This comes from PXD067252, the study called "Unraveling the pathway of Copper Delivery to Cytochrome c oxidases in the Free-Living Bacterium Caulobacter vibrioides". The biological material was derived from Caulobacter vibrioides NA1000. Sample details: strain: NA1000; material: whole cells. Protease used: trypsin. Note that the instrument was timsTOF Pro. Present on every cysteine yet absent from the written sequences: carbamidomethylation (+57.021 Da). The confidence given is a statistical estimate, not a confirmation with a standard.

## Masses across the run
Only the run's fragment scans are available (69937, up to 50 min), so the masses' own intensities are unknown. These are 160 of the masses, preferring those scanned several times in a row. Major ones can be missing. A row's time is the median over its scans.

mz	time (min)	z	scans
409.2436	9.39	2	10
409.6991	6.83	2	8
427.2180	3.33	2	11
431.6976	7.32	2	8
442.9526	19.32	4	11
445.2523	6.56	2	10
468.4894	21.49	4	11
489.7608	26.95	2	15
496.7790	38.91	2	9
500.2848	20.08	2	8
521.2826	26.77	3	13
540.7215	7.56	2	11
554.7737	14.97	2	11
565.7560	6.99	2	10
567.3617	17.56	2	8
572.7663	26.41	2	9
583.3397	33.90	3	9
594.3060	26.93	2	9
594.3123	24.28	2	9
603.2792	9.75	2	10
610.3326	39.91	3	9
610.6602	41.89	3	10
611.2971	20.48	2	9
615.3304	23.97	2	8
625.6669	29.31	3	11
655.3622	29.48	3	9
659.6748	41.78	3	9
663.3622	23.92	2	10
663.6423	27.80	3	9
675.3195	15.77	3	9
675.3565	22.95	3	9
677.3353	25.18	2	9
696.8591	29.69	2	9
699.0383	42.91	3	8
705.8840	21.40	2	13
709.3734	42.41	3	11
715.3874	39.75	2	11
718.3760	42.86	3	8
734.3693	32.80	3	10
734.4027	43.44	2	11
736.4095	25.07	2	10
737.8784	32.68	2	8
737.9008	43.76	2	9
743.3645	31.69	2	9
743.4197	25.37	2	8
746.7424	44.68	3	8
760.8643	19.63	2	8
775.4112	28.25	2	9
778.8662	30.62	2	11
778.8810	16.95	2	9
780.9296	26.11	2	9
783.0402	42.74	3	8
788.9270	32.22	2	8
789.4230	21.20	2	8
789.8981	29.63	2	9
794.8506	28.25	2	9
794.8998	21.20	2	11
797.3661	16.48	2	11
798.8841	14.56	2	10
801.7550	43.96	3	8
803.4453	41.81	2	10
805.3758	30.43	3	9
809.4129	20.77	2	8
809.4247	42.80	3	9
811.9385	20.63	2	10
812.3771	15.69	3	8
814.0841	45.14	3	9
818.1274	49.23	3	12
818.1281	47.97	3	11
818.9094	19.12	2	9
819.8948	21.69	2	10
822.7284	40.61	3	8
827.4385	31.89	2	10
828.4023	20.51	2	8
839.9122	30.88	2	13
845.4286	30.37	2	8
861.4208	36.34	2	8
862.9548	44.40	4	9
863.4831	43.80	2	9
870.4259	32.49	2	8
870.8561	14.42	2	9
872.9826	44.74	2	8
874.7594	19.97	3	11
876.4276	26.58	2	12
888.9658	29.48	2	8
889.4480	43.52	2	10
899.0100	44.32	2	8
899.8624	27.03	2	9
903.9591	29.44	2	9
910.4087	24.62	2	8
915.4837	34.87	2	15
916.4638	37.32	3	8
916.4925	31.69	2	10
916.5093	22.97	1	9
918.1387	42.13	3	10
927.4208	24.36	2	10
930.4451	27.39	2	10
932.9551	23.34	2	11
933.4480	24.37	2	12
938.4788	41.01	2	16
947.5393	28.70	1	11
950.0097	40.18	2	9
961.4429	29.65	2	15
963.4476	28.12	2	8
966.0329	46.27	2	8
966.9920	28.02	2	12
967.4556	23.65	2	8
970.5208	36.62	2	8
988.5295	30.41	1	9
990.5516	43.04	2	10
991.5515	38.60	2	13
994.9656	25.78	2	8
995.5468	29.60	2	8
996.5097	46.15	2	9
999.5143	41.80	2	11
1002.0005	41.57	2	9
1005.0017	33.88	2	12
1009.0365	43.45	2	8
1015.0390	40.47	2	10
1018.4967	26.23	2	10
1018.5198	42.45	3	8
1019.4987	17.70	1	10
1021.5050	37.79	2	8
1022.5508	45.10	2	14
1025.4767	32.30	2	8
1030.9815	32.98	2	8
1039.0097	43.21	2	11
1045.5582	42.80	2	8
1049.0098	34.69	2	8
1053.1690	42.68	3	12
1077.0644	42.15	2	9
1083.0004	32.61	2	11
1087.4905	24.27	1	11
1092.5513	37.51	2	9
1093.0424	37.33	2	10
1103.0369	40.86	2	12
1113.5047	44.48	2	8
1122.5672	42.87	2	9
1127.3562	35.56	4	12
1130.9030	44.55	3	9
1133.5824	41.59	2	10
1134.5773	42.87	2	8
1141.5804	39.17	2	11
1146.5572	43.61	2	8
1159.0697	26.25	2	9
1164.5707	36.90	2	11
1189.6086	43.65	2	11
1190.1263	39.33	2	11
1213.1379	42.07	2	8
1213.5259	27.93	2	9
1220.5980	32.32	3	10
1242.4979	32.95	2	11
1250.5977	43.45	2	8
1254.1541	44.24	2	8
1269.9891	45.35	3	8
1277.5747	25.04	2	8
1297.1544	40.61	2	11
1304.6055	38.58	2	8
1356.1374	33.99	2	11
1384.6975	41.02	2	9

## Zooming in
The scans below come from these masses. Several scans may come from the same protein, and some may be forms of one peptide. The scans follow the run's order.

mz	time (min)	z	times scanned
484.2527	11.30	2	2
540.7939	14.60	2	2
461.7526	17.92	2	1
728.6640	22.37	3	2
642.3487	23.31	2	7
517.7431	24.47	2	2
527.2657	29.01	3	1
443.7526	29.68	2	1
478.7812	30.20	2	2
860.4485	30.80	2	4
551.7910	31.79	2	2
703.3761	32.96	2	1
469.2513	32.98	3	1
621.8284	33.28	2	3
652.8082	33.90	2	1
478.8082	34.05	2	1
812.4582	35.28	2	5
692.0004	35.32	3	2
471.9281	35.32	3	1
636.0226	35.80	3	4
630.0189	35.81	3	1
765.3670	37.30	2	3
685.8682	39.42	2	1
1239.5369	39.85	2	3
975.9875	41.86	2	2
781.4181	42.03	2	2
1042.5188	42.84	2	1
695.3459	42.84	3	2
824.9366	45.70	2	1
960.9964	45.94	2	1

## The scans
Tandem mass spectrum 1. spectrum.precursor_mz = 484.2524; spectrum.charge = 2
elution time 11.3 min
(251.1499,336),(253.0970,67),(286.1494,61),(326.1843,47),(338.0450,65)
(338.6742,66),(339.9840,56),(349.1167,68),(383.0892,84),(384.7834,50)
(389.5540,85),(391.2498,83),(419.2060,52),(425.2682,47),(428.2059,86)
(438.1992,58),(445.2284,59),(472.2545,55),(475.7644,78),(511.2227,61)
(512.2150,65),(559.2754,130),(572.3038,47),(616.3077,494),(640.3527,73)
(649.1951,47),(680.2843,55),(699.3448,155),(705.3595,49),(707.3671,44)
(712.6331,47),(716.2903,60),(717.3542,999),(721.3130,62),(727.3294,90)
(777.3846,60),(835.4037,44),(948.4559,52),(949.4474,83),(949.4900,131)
Proposed peptides: {"IHTGSEPAR": 0.99}
Source protein: Cystathionine beta-lyase (CCNA_01491, A0A0H3C825)
Matched peaks:
  472.2545 y4
  559.2754 y5
  616.3077 y6
  717.3542 y7
  251.1499 b2
  326.1843 y3-NH3
  699.3448 y7-H2O

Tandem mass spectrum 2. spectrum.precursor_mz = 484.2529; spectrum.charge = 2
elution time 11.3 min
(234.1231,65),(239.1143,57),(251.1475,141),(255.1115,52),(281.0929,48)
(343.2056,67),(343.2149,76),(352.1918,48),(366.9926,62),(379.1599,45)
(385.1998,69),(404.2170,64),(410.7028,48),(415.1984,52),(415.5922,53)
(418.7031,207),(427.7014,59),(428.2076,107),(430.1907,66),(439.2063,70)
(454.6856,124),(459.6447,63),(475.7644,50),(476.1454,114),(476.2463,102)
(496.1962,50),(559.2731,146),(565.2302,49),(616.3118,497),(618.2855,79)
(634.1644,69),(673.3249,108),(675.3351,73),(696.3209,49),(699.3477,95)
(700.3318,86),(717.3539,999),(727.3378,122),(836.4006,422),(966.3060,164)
The same precursor as scan 1 and at about the same time. Recurring here: that scan's b2, y5, y6 and y7.
Proposed peptides: {"IHTGSEPAR": 0.98}
Source protein: Cystathionine beta-lyase (CCNA_01491, A0A0H3C825)
Matched peaks:
  343.2056 y3
  559.2731 y5
  616.3118 y6
  717.3539 y7
  427.7014 y8^2
  251.1475 b2
  352.1918 b3
  699.3477 y7-H2O
  700.3318 y7-NH3
  836.4006 y8-H2O
  418.7031 y8-H2O^2

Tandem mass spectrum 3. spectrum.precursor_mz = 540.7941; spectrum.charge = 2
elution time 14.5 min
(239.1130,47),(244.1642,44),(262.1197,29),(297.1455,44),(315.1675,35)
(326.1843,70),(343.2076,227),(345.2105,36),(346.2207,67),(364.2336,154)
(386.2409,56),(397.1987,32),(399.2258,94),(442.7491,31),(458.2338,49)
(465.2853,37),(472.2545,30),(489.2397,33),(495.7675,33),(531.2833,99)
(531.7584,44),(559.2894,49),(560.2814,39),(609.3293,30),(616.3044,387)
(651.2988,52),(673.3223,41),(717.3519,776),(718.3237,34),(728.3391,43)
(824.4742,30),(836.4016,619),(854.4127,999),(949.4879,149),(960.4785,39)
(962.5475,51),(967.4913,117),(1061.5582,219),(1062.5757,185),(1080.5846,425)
Against scan 2, the neutral mass is about 113.08 Da heavier. Shared peaks include scan 2's y3, y6 and y7. Moved by the same mass: that scan's b2 to 364.2336 (b3 here), b3 to 465.2853 (b4 here).
Proposed peptides: {"LIHTGSEPAR": 0.99}
Source protein: Cystathionine beta-lyase (CCNA_01491, A0A0H3C825)
Matched peaks:
  343.2076 y3
  472.2545 y4
  559.2894 y5
  616.3044 y6
  717.3519 y7
  854.4127 y8
  967.4913 y9
  364.2336 b3
  465.2853 b4
  609.3293 b6
  326.1843 y3-NH3
  836.4016 y8-H2O
  949.4879 y9-H2O
  346.2207 b3-H2O
  1080.5846 precursor
  239.1130 internal-HT

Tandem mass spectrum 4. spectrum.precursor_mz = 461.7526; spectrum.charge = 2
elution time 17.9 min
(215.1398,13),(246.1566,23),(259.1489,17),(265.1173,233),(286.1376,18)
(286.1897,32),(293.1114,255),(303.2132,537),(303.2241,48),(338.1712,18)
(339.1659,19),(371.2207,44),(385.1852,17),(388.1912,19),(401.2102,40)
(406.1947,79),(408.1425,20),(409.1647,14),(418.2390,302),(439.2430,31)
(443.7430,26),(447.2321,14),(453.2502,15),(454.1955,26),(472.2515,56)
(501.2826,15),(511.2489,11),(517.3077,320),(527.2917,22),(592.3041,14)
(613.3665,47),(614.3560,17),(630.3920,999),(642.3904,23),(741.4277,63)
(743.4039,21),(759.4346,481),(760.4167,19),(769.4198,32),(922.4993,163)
Proposed peptides: {"YELVDKR": 0.99}
Source protein: 4-hydroxyphenylpyruvate dioxygenase (CCNA_02616, A0A0H3CB33)
Matched peaks:
  303.2132 y2
  418.2390 y3
  517.3077 y4
  630.3920 y5
  759.4346 y6
  293.1114 b2
  406.1947 b3
  286.1897 y2-NH3
  401.2102 y3-NH3
  613.3665 y5-NH3
  741.4277 y6-H2O
  265.1173 a2
  922.4993 precursor

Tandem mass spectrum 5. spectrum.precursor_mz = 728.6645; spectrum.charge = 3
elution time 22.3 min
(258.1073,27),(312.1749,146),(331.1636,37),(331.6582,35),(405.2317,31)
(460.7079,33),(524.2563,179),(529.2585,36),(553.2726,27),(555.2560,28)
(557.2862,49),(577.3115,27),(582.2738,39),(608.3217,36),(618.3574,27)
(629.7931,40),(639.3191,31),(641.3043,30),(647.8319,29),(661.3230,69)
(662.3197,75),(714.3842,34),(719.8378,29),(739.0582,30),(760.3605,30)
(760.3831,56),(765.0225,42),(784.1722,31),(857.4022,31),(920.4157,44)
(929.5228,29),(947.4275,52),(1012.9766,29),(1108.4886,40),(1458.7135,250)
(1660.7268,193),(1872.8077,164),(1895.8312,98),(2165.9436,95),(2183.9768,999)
Proposed peptides: {"MRPDGYTEASGVCVHPDHR": 0.90}
Source protein: Acetyltransferase (CCNA_02731, A0A0H3CCY3)
Matched peaks:
  312.1749 y2
  524.2563 y4
  661.3230 y5
  331.1636 y5^2
  760.3831 y6
  920.4157 y7
  460.7079 y7^2
  582.2738 y10^2
  1108.4886 b10
  1660.7268 b15
  1872.8077 b17
  2183.9768 precursor

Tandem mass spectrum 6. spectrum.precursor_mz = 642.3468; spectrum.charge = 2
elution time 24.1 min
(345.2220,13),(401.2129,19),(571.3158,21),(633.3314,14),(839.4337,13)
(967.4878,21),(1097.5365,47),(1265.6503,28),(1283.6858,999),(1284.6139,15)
Proposed peptides: {"WLQERPEVAR": 0.60}
Source protein: Cystathionine beta-lyase (CCNA_01491, A0A0H3C825), if the peptide is right
Matched peaks:
  345.2220 y3
  571.3158 y5
  839.4337 y7-NH3
  967.4878 y8-NH3
  633.3314 precursor-H2O^2
  1283.6858 precursor

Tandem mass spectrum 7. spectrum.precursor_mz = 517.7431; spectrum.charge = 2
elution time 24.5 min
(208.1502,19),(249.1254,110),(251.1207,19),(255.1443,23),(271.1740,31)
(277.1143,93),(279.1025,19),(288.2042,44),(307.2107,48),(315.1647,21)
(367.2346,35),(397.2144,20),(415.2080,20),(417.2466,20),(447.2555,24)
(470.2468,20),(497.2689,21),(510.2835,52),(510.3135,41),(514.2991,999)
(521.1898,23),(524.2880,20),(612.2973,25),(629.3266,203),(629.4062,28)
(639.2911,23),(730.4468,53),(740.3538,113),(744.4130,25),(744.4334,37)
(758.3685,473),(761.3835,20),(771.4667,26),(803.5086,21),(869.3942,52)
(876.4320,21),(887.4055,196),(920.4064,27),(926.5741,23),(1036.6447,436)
Proposed peptides: {"FEEDPELR": 0.99}
Source protein: DUF2939 domain-containing protein (CCNA_01828, A0A0H3C8W7)
Matched peaks:
  288.2042 y2
  417.2466 y3
  514.2991 y4
  629.3266 y5
  315.1647 y5^2
  758.3685 y6
  887.4055 y7
  277.1143 b2
  521.1898 b4
  271.1740 y2-NH3
  497.2689 y4-NH3
  612.2973 y5-NH3
  740.3538 y6-H2O
  869.3942 y7-H2O
  249.1254 a2

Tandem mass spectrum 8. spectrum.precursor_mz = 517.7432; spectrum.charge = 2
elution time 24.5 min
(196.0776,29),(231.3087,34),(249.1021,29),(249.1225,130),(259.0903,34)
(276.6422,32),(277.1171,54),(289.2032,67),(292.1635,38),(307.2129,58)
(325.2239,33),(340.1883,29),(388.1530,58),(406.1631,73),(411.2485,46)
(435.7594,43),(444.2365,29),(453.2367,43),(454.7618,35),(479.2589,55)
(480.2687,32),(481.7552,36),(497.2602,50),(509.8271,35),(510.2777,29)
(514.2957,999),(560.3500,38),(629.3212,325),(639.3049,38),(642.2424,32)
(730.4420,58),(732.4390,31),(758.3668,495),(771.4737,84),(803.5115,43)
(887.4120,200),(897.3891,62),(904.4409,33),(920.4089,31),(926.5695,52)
The same precursor as scan 7 and at about the same time. The peaks in common include scan 7's b2, y4, y5, y6 and y7.
Proposed peptides: {"FEEDPELR": 0.98}
Source protein: DUF2939 domain-containing protein (CCNA_01828, A0A0H3C8W7)
Matched peaks:
  514.2957 y4
  629.3212 y5
  758.3668 y6
  887.4120 y7
  277.1171 b2
  406.1631 b3
  388.1530 b3-H2O
  249.1225 a2
  259.0903 internal-EE
  340.1883 internal-PEL

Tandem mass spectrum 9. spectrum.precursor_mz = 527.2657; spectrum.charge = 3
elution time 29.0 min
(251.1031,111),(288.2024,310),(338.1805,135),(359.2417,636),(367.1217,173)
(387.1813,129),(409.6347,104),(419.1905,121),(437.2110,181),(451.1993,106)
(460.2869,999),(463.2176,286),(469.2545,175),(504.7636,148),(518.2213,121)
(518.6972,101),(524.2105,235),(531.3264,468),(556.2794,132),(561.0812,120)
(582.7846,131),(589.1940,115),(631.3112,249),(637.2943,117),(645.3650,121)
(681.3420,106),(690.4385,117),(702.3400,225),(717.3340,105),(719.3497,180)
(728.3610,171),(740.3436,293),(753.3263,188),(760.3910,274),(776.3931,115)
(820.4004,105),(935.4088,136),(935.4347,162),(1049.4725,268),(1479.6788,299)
Proposed peptides: {"AFLHSYTDNATAIR": 0.99}
Source protein: Acetyltransferase (CCNA_02731, A0A0H3CCY3)
Matched peaks:
  288.2024 y2
  359.2417 y3
  460.2869 y4
  531.3264 y5
  645.3650 y6
  760.3910 y7
  681.3420 y12^2
  469.2545 b4
  556.2794 b5
  719.3497 b6
  820.4004 b7
  935.4347 b8
  1049.4725 b9
  251.1031 internal-SY
  338.1805 internal-LHS

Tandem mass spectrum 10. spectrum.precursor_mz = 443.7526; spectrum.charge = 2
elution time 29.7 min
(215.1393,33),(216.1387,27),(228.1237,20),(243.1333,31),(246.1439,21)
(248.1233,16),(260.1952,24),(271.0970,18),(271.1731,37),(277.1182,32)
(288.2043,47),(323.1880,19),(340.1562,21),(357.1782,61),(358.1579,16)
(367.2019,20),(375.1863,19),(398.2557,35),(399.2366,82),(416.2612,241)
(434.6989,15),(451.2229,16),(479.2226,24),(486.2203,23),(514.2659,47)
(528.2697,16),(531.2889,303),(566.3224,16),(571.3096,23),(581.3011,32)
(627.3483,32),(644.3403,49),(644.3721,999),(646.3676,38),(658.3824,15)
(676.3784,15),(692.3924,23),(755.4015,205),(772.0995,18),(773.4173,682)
Proposed peptides: {"IELDQIR": 0.99}
Source protein: 4-hydroxyphenylpyruvate dioxygenase (CCNA_02616, A0A0H3CB33)
Matched peaks:
  288.2043 y2
  416.2612 y3
  531.2889 y4
  644.3721 y5
  773.4173 y6
  243.1333 b2
  271.1731 y2-NH3
  399.2366 y3-NH3
  514.2659 y4-NH3
  627.3483 y5-NH3
  755.4015 y6-H2O
  215.1393 a2
  357.1782 internal-LDQ
  358.1579 internal-ELD
  486.2203 internal-ELDQ

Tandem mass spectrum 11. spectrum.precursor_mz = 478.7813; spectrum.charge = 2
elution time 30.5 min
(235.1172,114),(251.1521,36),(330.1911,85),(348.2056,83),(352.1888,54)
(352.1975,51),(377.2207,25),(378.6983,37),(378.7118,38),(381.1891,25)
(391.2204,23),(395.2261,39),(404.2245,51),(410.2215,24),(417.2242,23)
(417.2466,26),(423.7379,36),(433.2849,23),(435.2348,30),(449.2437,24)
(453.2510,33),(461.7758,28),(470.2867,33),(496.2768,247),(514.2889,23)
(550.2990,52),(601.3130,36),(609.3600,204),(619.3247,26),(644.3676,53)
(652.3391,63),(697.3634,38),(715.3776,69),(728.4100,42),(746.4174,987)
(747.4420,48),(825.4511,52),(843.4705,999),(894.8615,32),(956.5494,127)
Proposed peptides: {"IPHLTTFK": 0.99}
Source protein: Cytochrome b (CCNA_00506, A0A0H3C607)
Matched peaks:
  395.2261 y3
  496.2768 y4
  609.3600 y5
  746.4174 y6
  843.4705 y7
  348.2056 b3
  377.2207 y3-H2O
  728.4100 y6-H2O
  825.4511 y7-H2O
  330.1911 b3-H2O
  956.5494 precursor
  235.1172 internal-PH
  251.1521 internal-HL
  352.1975 internal-HLT
  550.2990 internal-PHLTT
  697.3634 internal-PHLTTF

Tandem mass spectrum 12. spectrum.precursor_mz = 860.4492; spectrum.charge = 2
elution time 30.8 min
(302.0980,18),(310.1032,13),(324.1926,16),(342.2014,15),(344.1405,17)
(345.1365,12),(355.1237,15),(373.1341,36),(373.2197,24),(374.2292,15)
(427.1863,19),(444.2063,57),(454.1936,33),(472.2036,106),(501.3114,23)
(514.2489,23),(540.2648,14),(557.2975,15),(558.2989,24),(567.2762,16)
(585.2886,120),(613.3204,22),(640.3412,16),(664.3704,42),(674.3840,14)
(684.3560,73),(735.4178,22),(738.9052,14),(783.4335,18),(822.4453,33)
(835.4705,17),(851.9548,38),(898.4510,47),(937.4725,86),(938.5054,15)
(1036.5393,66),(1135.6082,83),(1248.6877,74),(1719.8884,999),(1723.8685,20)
Proposed peptides: {"AGDEVLVVDSAYKPTR": 0.99}
Source protein: Cystathionine beta-lyase (CCNA_01491, A0A0H3C825)
Matched peaks:
  373.2197 y3
  501.3114 y4
  664.3704 y5
  735.4178 y6
  822.4453 y7
  937.4725 y8
  1036.5393 y9
  1135.6082 y10
  1248.6877 y11
  674.3840 y12^2
  738.9052 y13^2
  373.1341 b4
  472.2036 b5
  585.2886 b6
  684.3560 b7
  898.4510 b9
  355.1237 b4-H2O
  454.1936 b5-H2O
  567.2762 b6-H2O
  444.2063 a5
  1719.8884 precursor
  302.0980 internal-GDE
  324.1926 internal-EVL-H2O
  342.2014 internal-EVL

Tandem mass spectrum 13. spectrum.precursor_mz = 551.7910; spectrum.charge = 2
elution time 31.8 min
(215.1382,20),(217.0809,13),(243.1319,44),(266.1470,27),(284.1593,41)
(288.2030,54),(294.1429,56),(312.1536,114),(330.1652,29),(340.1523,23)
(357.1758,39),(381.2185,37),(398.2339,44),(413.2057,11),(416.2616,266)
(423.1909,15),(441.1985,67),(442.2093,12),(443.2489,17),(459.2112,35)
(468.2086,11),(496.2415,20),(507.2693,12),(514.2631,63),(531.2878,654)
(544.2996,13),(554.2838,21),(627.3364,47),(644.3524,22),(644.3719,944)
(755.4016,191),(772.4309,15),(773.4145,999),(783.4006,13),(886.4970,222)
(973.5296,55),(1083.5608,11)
Relative to scan 10, the neutral mass is about 216.08 Da heavier. The peaks in common include that scan's y2, y3, y4, y5 and y6. Shifted by that mass: that scan's b2 to 459.2112 (b4 here).
Proposed peptides: {"ESIELDQIR": 0.99}
Source protein: 4-hydroxyphenylpyruvate dioxygenase (CCNA_02616, A0A0H3CB33)
Matched peaks:
  288.2030 y2
  416.2616 y3
  531.2878 y4
  266.1470 y4^2
  644.3719 y5
  773.4145 y6
  886.4970 y7
  973.5296 y8
  217.0809 b2
  330.1652 b3
  459.2112 b4
  514.2631 y4-NH3
  755.4016 y6-H2O
  312.1536 b3-H2O
  441.1985 b4-H2O
  554.2838 b5-H2O
  215.1382 internal-IE-CO
  243.1319 internal-IE
  357.1758 internal-LDQ
  443.2489 internal-SIEL

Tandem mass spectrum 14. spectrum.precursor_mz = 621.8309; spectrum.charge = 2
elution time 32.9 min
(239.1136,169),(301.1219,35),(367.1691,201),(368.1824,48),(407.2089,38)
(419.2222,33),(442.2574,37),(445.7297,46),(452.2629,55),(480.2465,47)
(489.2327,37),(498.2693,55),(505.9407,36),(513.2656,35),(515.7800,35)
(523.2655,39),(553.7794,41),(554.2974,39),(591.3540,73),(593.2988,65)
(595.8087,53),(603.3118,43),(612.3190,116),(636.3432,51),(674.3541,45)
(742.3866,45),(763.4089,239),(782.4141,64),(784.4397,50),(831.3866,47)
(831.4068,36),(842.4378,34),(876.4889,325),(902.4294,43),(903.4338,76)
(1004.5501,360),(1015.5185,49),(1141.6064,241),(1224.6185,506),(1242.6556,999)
Proposed peptides: {"THQLGDFIGVR": 0.99}
Source protein: Acetyltransferase (CCNA_02731, A0A0H3CCY3)
Matched peaks:
  591.3540 y5
  763.4089 y7
  876.4889 y8
  1004.5501 y9
  1141.6064 y10
  239.1136 b2
  367.1691 b3
  1242.6556 precursor

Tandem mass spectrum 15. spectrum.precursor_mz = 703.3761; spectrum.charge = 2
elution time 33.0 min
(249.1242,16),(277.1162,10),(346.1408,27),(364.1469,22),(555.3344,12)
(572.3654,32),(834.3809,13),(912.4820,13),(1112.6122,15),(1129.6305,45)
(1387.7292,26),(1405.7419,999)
Proposed peptides: {"FESIELDQIRR": 0.90}
Source protein: 4-hydroxyphenylpyruvate dioxygenase (CCNA_02616, A0A0H3CB33)
Matched peaks:
  572.3654 y4
  1129.6305 y9
  277.1162 b2
  364.1469 b3
  834.3809 b7
  555.3344 y4-NH3
  912.4820 y7-NH3
  1112.6122 y9-NH3
  346.1408 b3-H2O
  249.1242 a2
  1405.7419 precursor

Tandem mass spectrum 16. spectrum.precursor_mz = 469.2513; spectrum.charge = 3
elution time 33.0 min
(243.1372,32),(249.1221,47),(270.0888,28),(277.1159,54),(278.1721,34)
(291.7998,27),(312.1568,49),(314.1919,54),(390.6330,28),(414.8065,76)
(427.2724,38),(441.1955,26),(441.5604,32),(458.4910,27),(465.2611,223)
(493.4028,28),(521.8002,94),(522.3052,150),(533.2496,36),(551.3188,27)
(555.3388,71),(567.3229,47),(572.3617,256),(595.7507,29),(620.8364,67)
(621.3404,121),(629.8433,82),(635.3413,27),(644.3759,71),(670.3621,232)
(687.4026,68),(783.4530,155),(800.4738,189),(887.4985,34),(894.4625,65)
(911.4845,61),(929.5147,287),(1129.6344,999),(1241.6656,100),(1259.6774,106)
The same neutral mass as scan 15, at another charge and at about the same time. The peaks in common include that scan's b2, y4 and y9.
Proposed peptides: {"FESIELDQIRR": 0.99}
Source protein: 4-hydroxyphenylpyruvate dioxygenase (CCNA_02616, A0A0H3CB33)
Matched peaks:
  572.3617 y4
  687.4026 y5
  800.4738 y6
  929.5147 y7
  465.2611 y7^2
  521.8002 y8^2
  1129.6344 y9
  629.8433 y10^2
  277.1159 b2
  314.1919 y2-NH3
  427.2724 y3-NH3
  555.3388 y4-NH3
  278.1721 y4-NH3^2
  670.3621 y5-NH3
  783.4530 y6-NH3
  1241.6656 y10-NH3
  620.8364 y10-H2O^2
  249.1221 a2

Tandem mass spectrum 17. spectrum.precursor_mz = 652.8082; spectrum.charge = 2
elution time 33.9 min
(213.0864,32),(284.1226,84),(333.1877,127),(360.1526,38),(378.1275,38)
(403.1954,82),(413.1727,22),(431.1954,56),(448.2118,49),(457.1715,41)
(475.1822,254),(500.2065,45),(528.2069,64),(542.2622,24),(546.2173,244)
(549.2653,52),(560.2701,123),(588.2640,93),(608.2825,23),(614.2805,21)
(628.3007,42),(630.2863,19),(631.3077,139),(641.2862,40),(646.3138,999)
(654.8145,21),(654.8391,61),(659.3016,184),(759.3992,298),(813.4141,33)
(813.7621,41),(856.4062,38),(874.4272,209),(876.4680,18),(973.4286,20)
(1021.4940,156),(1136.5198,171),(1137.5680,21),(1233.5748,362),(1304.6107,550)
Proposed peptides: {"APDFDLPTDTGR": 0.99}
Source protein: thioredoxin-dependent peroxiredoxin (CCNA_01947, A0A0H3CAR2)
Matched peaks:
  333.1877 y3
  448.2118 y4
  549.2653 y5
  646.3138 y6
  759.3992 y7
  874.4272 y8
  1021.4940 y9
  1136.5198 y10
  1233.5748 y11
  284.1226 b3
  431.1954 b4
  546.2173 b5
  659.3016 b6
  628.3007 y6-H2O
  856.4062 y8-H2O
  608.2825 y11-H2O^2
  528.2069 b5-H2O
  641.2862 b6-H2O
  403.1954 a4
  631.3077 a6
  1304.6107 precursor
  213.0864 internal-PD
  360.1526 internal-PDF
  378.1275 internal-DFD
  475.1822 internal-PDFD
  588.2640 internal-PDFDL

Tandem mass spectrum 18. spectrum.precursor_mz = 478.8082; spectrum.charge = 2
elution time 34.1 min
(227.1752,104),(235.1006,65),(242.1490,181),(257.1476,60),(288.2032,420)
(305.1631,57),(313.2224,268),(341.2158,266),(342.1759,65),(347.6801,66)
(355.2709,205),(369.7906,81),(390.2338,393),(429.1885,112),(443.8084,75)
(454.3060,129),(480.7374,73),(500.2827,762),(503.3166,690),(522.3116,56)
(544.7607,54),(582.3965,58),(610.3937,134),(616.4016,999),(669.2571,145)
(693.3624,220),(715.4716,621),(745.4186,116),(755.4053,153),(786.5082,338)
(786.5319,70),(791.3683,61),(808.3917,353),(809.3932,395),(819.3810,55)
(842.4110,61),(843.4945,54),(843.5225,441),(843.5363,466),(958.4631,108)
Proposed peptides: {"LGAVIIGVSK": 0.99}
Source protein: thioredoxin-dependent peroxiredoxin (CCNA_01947, A0A0H3CAR2)
Matched peaks:
  390.2338 y4
  503.3166 y5
  616.4016 y6
  715.4716 y7
  786.5082 y8
  843.5363 y9
  242.1490 b3
  341.2158 b4
  454.3060 b5
  313.2224 a4
  227.1752 internal-II

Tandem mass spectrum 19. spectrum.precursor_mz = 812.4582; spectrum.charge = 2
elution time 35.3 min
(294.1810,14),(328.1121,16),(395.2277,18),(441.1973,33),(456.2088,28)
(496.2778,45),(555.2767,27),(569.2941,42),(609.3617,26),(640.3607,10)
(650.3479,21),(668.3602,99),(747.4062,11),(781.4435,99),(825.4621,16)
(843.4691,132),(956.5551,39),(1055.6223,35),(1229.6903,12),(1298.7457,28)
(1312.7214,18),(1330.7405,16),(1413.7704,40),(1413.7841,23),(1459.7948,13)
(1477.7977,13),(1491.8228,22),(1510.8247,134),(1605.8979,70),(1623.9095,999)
Compared with scan 11, the neutral mass is about 667.35 Da heavier. Shared peaks include that scan's y3, y4, y5 and y7. Moved by the same mass: that scan's y6 to 1413.7704 (y12 here).
Proposed peptides: {"LPDDKVIPHLTTFK": 0.99}
Source protein: Cytochrome b (CCNA_00506, A0A0H3C607)
Matched peaks:
  294.1810 y2
  395.2277 y3
  496.2778 y4
  609.3617 y5
  843.4691 y7
  956.5551 y8
  1055.6223 y9
  1298.7457 y11
  1413.7704 y12
  1510.8247 y13
  441.1973 b4
  569.2941 b5
  668.3602 b6
  781.4435 b7
  1229.6903 b11
  1330.7405 b12
  1477.7977 b13
  825.4621 y7-H2O
  747.4062 y13-NH3^2
  650.3479 b6-H2O
  1312.7214 b12-H2O
  1459.7948 b13-H2O
  1623.9095 precursor
  328.1121 internal-PDD
  456.2088 internal-PDDK
  555.2767 internal-PDDKV

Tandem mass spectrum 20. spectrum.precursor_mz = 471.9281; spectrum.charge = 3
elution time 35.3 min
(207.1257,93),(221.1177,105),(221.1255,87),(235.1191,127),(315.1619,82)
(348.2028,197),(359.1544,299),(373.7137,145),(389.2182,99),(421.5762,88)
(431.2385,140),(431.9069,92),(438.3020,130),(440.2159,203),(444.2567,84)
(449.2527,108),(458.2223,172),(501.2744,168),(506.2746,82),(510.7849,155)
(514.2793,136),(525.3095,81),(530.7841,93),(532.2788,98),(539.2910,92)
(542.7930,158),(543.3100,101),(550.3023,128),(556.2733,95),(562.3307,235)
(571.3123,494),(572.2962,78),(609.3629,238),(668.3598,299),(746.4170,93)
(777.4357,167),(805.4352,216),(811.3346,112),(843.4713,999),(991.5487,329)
Compared with scan 19, this peptide measures about 210.14 Da lighter. Shared peaks include that scan's y5 and y7. Moved by the same mass: that scan's b5 to 359.1544 (b3 here), b6 to 458.2223 (b4 here), b7 to 571.3123 (b5 here), y8 to 746.4170 (y6 here).
Proposed peptides: {"DDKVIPHLTTFK": 0.80}
Source protein: Cytochrome b (CCNA_00506, A0A0H3C607), if the peptide is right
Matched peaks:
  609.3629 y5
  746.4170 y6
  373.7137 y6^2
  843.4713 y7
  359.1544 b3
  458.2223 b4
  571.3123 b5
  668.3598 b6
  805.4352 b7
  440.2159 b4-H2O
  501.2744 b9-H2O^2
  543.3100 a5
  207.1257 internal-PH-CO
  235.1191 internal-PH
  348.2028 internal-IPH
  449.2527 internal-PHLT

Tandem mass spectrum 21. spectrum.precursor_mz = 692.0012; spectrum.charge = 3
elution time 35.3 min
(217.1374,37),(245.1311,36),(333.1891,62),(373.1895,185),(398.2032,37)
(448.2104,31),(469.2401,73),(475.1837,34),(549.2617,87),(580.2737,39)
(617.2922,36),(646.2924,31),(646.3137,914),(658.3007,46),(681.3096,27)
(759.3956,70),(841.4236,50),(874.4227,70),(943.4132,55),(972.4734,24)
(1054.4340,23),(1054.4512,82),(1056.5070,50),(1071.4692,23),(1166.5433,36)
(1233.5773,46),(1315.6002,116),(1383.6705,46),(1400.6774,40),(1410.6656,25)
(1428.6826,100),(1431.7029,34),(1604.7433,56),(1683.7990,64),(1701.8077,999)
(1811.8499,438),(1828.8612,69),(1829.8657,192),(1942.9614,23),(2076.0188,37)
Against scan 17, the neutral mass is about 769.38 Da heavier. Recurring here: that scan's y3, y4, y5, y6, y7, y8 and y11. Shifted by that mass: scan 17's b5 to 1315.6002 (b12 here), b6 to 1428.6826 (b13 here).
Proposed peptides: {"MLQPGDKAPDFDLPTDTGR": 0.99}
Source protein: thioredoxin-dependent peroxiredoxin (CCNA_01947, A0A0H3CAR2)
Matched peaks:
  333.1891 y3
  448.2104 y4
  549.2617 y5
  646.3137 y6
  759.3956 y7
  874.4227 y8
  1233.5773 y11
  617.2922 y11^2
  1604.7433 y15
  1701.8077 y16
  1829.8657 y17
  1942.9614 y18
  245.1311 b2
  373.1895 b3
  841.4236 b8
  1315.6002 b12
  658.3007 b12^2
  1428.6826 b13
  1683.7990 y16-H2O
  1811.8499 y17-H2O
  1410.6656 b13-H2O
  217.1374 a2
  1400.6774 a13
  398.2032 internal-PGDK
  469.2401 internal-PGDKA
  475.1837 internal-PDFD

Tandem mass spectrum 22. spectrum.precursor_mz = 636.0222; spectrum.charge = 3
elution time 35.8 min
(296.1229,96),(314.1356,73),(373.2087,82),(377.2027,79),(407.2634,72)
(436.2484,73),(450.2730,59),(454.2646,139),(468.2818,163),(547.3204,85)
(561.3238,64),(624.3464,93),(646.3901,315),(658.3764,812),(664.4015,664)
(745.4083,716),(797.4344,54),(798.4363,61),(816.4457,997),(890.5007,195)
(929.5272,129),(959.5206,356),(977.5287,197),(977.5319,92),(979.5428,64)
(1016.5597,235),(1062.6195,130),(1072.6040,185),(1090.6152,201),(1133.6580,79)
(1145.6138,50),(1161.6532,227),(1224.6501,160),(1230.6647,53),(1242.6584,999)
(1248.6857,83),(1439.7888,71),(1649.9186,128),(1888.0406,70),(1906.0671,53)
Proposed peptides: {"EKPLPVPESIASPALTEK": 0.99}
Source protein: Cytochrome b (CCNA_00506, A0A0H3C607)
Matched peaks:
  377.2027 y3
  561.3238 y5
  658.3764 y6
  745.4083 y7
  373.2087 y7^2
  816.4457 y8
  929.5272 y9
  1016.5597 y10
  1145.6138 y11
  1242.6584 y12
  468.2818 b4
  664.4015 b6
  890.5007 b8
  977.5287 b9
  1090.6152 b10
  1161.6532 b11
  1248.6857 b12
  798.4363 y8-H2O
  1224.6501 y12-H2O
  450.2730 b4-H2O
  547.3204 b5-H2O
  646.3901 b6-H2O
  959.5206 b9-H2O
  1072.6040 b10-H2O
  1230.6647 b12-H2O
  1062.6195 a10
  1133.6580 a11
  296.1229 internal-PES-H2O
  314.1356 internal-PES
  407.2634 internal-PLPV

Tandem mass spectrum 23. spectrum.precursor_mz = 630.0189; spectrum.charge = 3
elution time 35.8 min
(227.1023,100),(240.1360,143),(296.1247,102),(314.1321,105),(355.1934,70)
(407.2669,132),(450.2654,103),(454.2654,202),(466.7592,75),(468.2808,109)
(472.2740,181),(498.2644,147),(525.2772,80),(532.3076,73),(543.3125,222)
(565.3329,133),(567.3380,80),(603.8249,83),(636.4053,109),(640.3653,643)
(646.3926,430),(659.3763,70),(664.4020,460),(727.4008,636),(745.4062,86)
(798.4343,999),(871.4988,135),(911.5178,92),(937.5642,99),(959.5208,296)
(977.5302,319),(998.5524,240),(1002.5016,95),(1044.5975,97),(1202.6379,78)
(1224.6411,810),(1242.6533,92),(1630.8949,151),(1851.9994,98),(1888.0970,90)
Against scan 22, the neutral mass is about 18.01 Da lighter. The peaks in common include that scan's b4, b6 and b9. Moved by the same mass: that scan's y5 to 543.3125, y6 to 640.3653, y7 to 727.4008, y8 to 798.4343, y9 to 911.5178.
Proposed peptides: {"EKPLPVPESIASPALT[Dehydrated]EK": 0.55, "EKPLPVPESIASPALTE[Dehydrated]K": 0.30}
Localization is not certain.
Source protein: Cytochrome b (CCNA_00506, A0A0H3C607)
Matched peaks for the first candidate:
  472.2740 y4
  543.3125 y5
  640.3653 y6
  727.4008 y7
  798.4343 y8
  911.5178 y9
  998.5524 y10
  1224.6411 y12
  1630.8949 y16
  355.1934 b3
  468.2808 b4
  565.3329 b5
  664.4020 b6
  977.5302 b9
  454.2654 y4-H2O
  603.8249 y12-H2O^2
  240.1360 b2-H2O
  450.2654 b4-H2O
  646.3926 b6-H2O
  959.5208 b9-H2O
  636.4053 a6
  227.1023 internal-PE
  296.1247 internal-PES-H2O
  314.1321 internal-PES
  407.2669 internal-PLPV

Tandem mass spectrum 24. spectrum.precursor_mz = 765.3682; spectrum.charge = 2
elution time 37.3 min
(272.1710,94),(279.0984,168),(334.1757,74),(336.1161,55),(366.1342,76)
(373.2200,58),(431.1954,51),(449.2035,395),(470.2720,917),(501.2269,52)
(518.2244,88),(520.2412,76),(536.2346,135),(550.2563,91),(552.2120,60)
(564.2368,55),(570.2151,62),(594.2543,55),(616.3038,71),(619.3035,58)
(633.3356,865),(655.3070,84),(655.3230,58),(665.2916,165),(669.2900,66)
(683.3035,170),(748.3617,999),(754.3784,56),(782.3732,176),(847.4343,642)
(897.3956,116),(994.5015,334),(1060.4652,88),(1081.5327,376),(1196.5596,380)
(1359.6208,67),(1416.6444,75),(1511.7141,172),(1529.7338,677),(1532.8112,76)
Proposed peptides: {"LGYDSFVDYPTPR": 0.99}
Source protein: Cytochrome b (CCNA_00506, A0A0H3C607)
Matched peaks:
  272.1710 y2
  373.2200 y3
  470.2720 y4
  633.3356 y5
  748.3617 y6
  847.4343 y7
  994.5015 y8
  1081.5327 y9
  1196.5596 y10
  1359.6208 y11
  1416.6444 y12
  334.1757 b3
  449.2035 b4
  536.2346 b5
  683.3035 b6
  782.3732 b7
  897.3956 b8
  1060.4652 b9
  616.3038 y5-NH3
  431.1954 b4-H2O
  518.2244 b5-H2O
  665.2916 b6-H2O
  655.3070 a6
  754.3784 a7
  1529.7338 precursor
  279.0984 internal-YD

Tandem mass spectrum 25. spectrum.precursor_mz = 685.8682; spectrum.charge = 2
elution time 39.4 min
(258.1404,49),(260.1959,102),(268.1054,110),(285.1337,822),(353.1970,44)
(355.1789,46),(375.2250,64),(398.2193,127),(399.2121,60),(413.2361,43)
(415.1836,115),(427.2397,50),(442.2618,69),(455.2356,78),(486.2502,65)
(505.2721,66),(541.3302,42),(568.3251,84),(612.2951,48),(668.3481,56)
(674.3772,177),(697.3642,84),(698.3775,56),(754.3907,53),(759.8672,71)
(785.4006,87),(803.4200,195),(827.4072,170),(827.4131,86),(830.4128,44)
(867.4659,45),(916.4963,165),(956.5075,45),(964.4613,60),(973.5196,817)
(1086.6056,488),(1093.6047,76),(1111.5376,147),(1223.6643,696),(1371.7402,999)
Proposed peptides: {"FHIGLEGIEDLK": 0.99}
Source protein: Cystathionine beta-lyase (CCNA_01491, A0A0H3C825)
Matched peaks:
  260.1959 y2
  375.2250 y3
  674.3772 y6
  803.4200 y7
  916.4963 y8
  973.5196 y9
  1086.6056 y10
  1223.6643 y11
  285.1337 b2
  398.2193 b3
  455.2356 b4
  568.3251 b5
  697.3642 b6
  754.3907 b7
  867.4659 b8
  1111.5376 b10
  486.2502 y4-H2O
  785.4006 y7-H2O
  956.5075 y9-NH3
  413.2361 internal-IGLE
  415.1836 internal-GIED

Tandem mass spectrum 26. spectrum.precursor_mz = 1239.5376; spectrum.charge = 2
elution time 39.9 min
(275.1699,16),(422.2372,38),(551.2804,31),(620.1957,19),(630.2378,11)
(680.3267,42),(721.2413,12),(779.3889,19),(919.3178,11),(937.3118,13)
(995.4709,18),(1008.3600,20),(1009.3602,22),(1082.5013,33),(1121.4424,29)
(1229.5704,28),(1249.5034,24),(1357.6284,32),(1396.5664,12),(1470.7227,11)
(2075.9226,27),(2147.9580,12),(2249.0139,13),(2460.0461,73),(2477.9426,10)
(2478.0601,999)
Proposed peptides: {"DDTAGCTSEALQFSSEVEEFQK": 0.99}
Source protein: thioredoxin-dependent peroxiredoxin (CCNA_01947, A0A0H3CAR2)
Matched peaks:
  275.1699 y2
  422.2372 y3
  551.2804 y4
  680.3267 y5
  779.3889 y6
  995.4709 y8
  1082.5013 y9
  1229.5704 y10
  1357.6284 y11
  1470.7227 y12
  2075.9226 y18
  620.1957 b6
  721.2413 b7
  937.3118 b9
  1008.3600 b10
  1121.4424 b11
  1249.5034 b12
  1396.5664 b13
  919.3178 b9-H2O
  2478.0601 precursor
  1009.3602 b10 13C

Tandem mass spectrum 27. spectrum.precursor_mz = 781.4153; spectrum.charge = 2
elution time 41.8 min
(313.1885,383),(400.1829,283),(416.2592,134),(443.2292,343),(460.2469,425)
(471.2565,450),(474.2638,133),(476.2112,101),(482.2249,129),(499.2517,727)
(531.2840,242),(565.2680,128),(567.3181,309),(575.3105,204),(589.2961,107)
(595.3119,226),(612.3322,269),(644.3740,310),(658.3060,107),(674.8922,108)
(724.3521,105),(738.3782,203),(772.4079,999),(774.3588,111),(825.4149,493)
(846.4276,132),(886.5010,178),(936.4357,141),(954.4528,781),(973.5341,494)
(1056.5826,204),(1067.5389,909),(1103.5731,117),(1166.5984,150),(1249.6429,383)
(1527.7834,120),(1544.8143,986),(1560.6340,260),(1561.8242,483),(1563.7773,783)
Against scan 13, the neutral mass is about 459.25 Da heavier. Recurring here: that scan's y3, y4, y5, y7 and y8.
Proposed peptides: {"QALFESIELDQIR": 0.99}
Source protein: 4-hydroxyphenylpyruvate dioxygenase (CCNA_02616, A0A0H3CB33)
Matched peaks:
  416.2592 y3
  531.2840 y4
  644.3740 y5
  886.5010 y7
  973.5341 y8
  1249.6429 y10
  313.1885 b3
  460.2469 b4
  589.2961 b5
  443.2292 b4-NH3
  772.4079 precursor-H2O^2
  1561.8242 precursor

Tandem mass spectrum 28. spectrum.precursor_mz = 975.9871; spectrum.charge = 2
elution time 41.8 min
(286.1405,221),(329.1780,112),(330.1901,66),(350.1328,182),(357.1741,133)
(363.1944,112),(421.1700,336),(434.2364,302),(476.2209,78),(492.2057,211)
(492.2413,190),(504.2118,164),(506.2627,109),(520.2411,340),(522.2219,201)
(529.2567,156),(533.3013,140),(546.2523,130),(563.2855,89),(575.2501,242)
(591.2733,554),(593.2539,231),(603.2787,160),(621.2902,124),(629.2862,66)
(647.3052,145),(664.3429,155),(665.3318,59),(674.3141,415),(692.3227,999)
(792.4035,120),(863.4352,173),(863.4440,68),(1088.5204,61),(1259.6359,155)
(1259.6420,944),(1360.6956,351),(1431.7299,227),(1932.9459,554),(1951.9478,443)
Proposed peptides: {"AVDAYATPDAIAQMVATSR": 0.99}
Source protein: DUF2939 domain-containing protein (CCNA_01828, A0A0H3C8W7)
Matched peaks:
  363.1944 y3
  434.2364 y4
  533.3013 y5
  664.3429 y6
  792.4035 y7
  863.4440 y8
  1259.6420 y12
  1360.6956 y13
  1431.7299 y14
  286.1405 b3
  357.1741 b4
  520.2411 b5
  591.2733 b6
  692.3227 b7
  1088.5204 b11
  647.3052 y6-NH3
  674.3141 b7-H2O
  563.2855 a6
  350.1328 internal-DAY
  421.1700 internal-DAYA

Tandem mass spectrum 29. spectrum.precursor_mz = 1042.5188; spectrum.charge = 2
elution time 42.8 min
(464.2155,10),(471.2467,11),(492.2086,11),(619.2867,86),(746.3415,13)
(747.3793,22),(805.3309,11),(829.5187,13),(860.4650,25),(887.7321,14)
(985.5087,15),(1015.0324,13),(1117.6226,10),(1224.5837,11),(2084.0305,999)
Proposed peptides: {"DFTGACGLFGVVLKPCSQK": 0.60}
Source protein: Cystathionine beta-lyase (CCNA_01491, A0A0H3C825), if the peptide is right
Matched peaks:
  619.2867 y5
  747.3793 y6
  860.4650 y7
  492.2086 b5
  464.2155 a5
  2084.0305 precursor

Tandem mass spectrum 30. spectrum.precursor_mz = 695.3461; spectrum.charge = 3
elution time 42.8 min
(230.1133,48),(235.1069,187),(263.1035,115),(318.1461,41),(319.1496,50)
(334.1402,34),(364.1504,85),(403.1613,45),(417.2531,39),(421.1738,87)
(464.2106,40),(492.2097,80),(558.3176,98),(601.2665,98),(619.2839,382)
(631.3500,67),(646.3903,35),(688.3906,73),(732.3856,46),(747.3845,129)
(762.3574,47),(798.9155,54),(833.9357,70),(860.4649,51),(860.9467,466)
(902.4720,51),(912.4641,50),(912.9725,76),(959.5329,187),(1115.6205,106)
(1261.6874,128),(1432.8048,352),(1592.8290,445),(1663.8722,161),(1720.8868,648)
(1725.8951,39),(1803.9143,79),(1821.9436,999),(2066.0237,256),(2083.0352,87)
Proposed peptides: {"DFTGACGLFGVVLKPCSQK": 0.99}
Source protein: Cystathionine beta-lyase (CCNA_01491, A0A0H3C825)
Matched peaks:
  619.2839 y5
  747.3845 y6
  860.4649 y7
  959.5329 y8
  1115.6205 y10
  558.3176 y10^2
  688.3906 y12^2
  1432.8048 y13
  1592.8290 y14
  1663.8722 y15
  1720.8868 y16
  860.9467 y16^2
  1821.9436 y17
  263.1035 b2
  364.1504 b3
  421.1738 b4
  492.2097 b5
  601.2665 y5-H2O
  1803.9143 y17-H2O
  902.4720 y17-H2O^2
  403.1613 b4-H2O
  235.1069 a2
  464.2106 a5
  230.1133 internal-TGA
  417.2531 internal-LFGV

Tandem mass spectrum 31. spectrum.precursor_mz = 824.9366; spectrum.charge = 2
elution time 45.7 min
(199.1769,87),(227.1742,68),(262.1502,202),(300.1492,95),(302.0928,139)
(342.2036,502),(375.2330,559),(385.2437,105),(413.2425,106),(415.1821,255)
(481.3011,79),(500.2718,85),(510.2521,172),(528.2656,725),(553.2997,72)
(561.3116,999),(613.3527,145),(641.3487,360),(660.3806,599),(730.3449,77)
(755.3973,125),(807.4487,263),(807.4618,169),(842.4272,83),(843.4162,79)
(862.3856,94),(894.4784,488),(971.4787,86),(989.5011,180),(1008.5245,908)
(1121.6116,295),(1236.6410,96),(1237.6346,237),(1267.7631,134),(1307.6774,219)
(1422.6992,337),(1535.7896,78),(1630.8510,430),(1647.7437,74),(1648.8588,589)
Proposed peptides: {"LIDADLNSFVWLSR": 0.99}
Source protein: Cytochrome b (CCNA_00506, A0A0H3C607)
Matched peaks:
  262.1502 y2
  375.2330 y3
  561.3116 y4
  660.3806 y5
  807.4487 y6
  894.4784 y7
  1008.5245 y8
  1121.6116 y9
  1236.6410 y10
  1307.6774 y11
  1422.6992 y12
  1535.7896 y13
  227.1742 b2
  342.2036 b3
  413.2425 b4
  528.2656 b5
  641.3487 b6
  755.3973 b7
  842.4272 b8
  989.5011 b9
  510.2521 b5-H2O
  971.4787 b9-H2O
  199.1769 a2
  385.2437 a4
  500.2718 a5
  613.3527 a6
  1648.8588 precursor
  415.1821 internal-IDAD

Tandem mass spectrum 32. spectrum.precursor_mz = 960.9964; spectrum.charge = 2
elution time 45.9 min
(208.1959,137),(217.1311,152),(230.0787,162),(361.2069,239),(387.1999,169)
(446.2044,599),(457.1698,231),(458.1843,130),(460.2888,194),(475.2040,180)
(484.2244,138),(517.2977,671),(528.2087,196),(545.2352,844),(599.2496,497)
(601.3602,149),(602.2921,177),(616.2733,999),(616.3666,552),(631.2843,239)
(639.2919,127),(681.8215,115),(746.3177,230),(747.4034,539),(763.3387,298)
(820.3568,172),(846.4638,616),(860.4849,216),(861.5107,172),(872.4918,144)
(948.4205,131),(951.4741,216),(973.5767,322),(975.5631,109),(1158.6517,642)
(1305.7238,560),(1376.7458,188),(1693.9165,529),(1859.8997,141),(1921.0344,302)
Proposed peptides: {"DNPFAAFGQLLMVGVVDK": 0.99}
Source protein: DUF2939 domain-containing protein (CCNA_01828, A0A0H3C8W7)
Matched peaks:
  361.2069 y3
  517.2977 y5
  616.3666 y6
  747.4034 y7
  860.4849 y8
  973.5767 y9
  1158.6517 y11
  1305.7238 y12
  1376.7458 y13
  846.4638 y16^2
  230.0787 b2
  545.2352 b5
  616.2733 b6
  763.3387 b7
  820.3568 b8
  948.4205 b9
  457.1698 b4-NH3
  528.2087 b5-NH3
  599.2496 b6-NH3
  746.3177 b7-NH3
  387.1999 internal-PFAA

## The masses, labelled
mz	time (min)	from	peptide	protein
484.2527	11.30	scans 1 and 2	IHTGSEPAR	Cystathionine beta-lyase (A0A0H3C825)
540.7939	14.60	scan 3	LIHTGSEPAR	Cystathionine beta-lyase (A0A0H3C825)
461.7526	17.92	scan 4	YELVDKR	4-hydroxyphenylpyruvate dioxygenase (A0A0H3CB33)
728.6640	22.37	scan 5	MRPDGYTEASGVCVHPDHR	Acetyltransferase (A0A0H3CCY3)
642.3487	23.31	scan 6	WLQERPEVAR (uncertain)	Cystathionine beta-lyase (A0A0H3C825), if the peptide is right
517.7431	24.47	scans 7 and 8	FEEDPELR	DUF2939 domain-containing protein (A0A0H3C8W7)
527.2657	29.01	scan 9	AFLHSYTDNATAIR	Acetyltransferase (A0A0H3CCY3)
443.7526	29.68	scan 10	IELDQIR	4-hydroxyphenylpyruvate dioxygenase (A0A0H3CB33)
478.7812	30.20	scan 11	IPHLTTFK	Cytochrome b (A0A0H3C607)
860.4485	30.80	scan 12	AGDEVLVVDSAYKPTR	Cystathionine beta-lyase (A0A0H3C825)
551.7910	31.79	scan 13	ESIELDQIR	4-hydroxyphenylpyruvate dioxygenase (A0A0H3CB33)
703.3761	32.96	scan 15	FESIELDQIRR	4-hydroxyphenylpyruvate dioxygenase (A0A0H3CB33)
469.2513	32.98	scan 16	FESIELDQIRR	4-hydroxyphenylpyruvate dioxygenase (A0A0H3CB33)
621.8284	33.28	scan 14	THQLGDFIGVR	Acetyltransferase (A0A0H3CCY3)
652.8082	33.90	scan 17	APDFDLPTDTGR	thioredoxin-dependent peroxiredoxin (A0A0H3CAR2)
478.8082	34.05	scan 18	LGAVIIGVSK	thioredoxin-dependent peroxiredoxin (A0A0H3CAR2)
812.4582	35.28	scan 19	LPDDKVIPHLTTFK	Cytochrome b (A0A0H3C607)
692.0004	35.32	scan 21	MLQPGDKAPDFDLPTDTGR	thioredoxin-dependent peroxiredoxin (A0A0H3CAR2)
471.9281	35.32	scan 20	DDKVIPHLTTFK (uncertain)	Cytochrome b (A0A0H3C607), if the peptide is right
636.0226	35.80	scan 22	EKPLPVPESIASPALTEK	Cytochrome b (A0A0H3C607)
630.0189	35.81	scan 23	EKPLPVPESIASPALT[Dehydrated]EK (site uncertain)	Cytochrome b (A0A0H3C607)
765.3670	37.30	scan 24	LGYDSFVDYPTPR	Cytochrome b (A0A0H3C607)
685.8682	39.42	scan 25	FHIGLEGIEDLK	Cystathionine beta-lyase (A0A0H3C825)
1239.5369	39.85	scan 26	DDTAGCTSEALQFSSEVEEFQK	thioredoxin-dependent peroxiredoxin (A0A0H3CAR2)
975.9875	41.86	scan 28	AVDAYATPDAIAQMVATSR	DUF2939 domain-containing protein (A0A0H3C8W7)
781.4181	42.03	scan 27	QALFESIELDQIR	4-hydroxyphenylpyruvate dioxygenase (A0A0H3CB33)
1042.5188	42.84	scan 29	DFTGACGLFGVVLKPCSQK (uncertain)	Cystathionine beta-lyase (A0A0H3C825), if the peptide is right
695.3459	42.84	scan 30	DFTGACGLFGVVLKPCSQK	Cystathionine beta-lyase (A0A0H3C825)
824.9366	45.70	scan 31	LIDADLNSFVWLSR	Cytochrome b (A0A0H3C607)
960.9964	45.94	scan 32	DNPFAAFGQLLMVGVVDK	DUF2939 domain-containing protein (A0A0H3C8W7)

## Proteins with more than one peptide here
- Scans 1, 2, 3, 12, 25 and 30: 5 peptides of Cystathionine beta-lyase (CCNA_01491, A0A0H3C825). These scans cover residues 7-16, 91-106, 294-312 and 360-371 of its 386 residues. Scans 6 and 29 may belong here too.
- Scans 4, 10, 13, 15, 16 and 27: 5 peptides of 4-hydroxyphenylpyruvate dioxygenase (CCNA_02616, A0A0H3CB33). These scans cover residues 272-278 and 337-350 of its 357 residues.
- Scans 5, 9 and 14: 3 peptides of Acetyltransferase (CCNA_02731, A0A0H3CCY3). These scans cover residues 129-139, 152-170 and 193-206 of its 229 residues.
- Scans 7, 8, 28 and 32: 3 peptides of DUF2939 domain-containing protein (CCNA_01828, A0A0H3C8W7). These scans cover residues 72-116 of its 191 residues.
- Scans 11, 19, 22, 23, 24 and 31: 5 peptides of Cytochrome b (CCNA_00506, A0A0H3C607). These scans cover residues 26-38, 359-386 and 407-424 of its 426 residues. Scan 20 may belong here too.
- Scans 17, 18, 21 and 26: 4 peptides of thioredoxin-dependent peroxiredoxin (CCNA_01947, A0A0H3CAR2). These scans cover residues 1-19 and 38-69 of its 153 residues.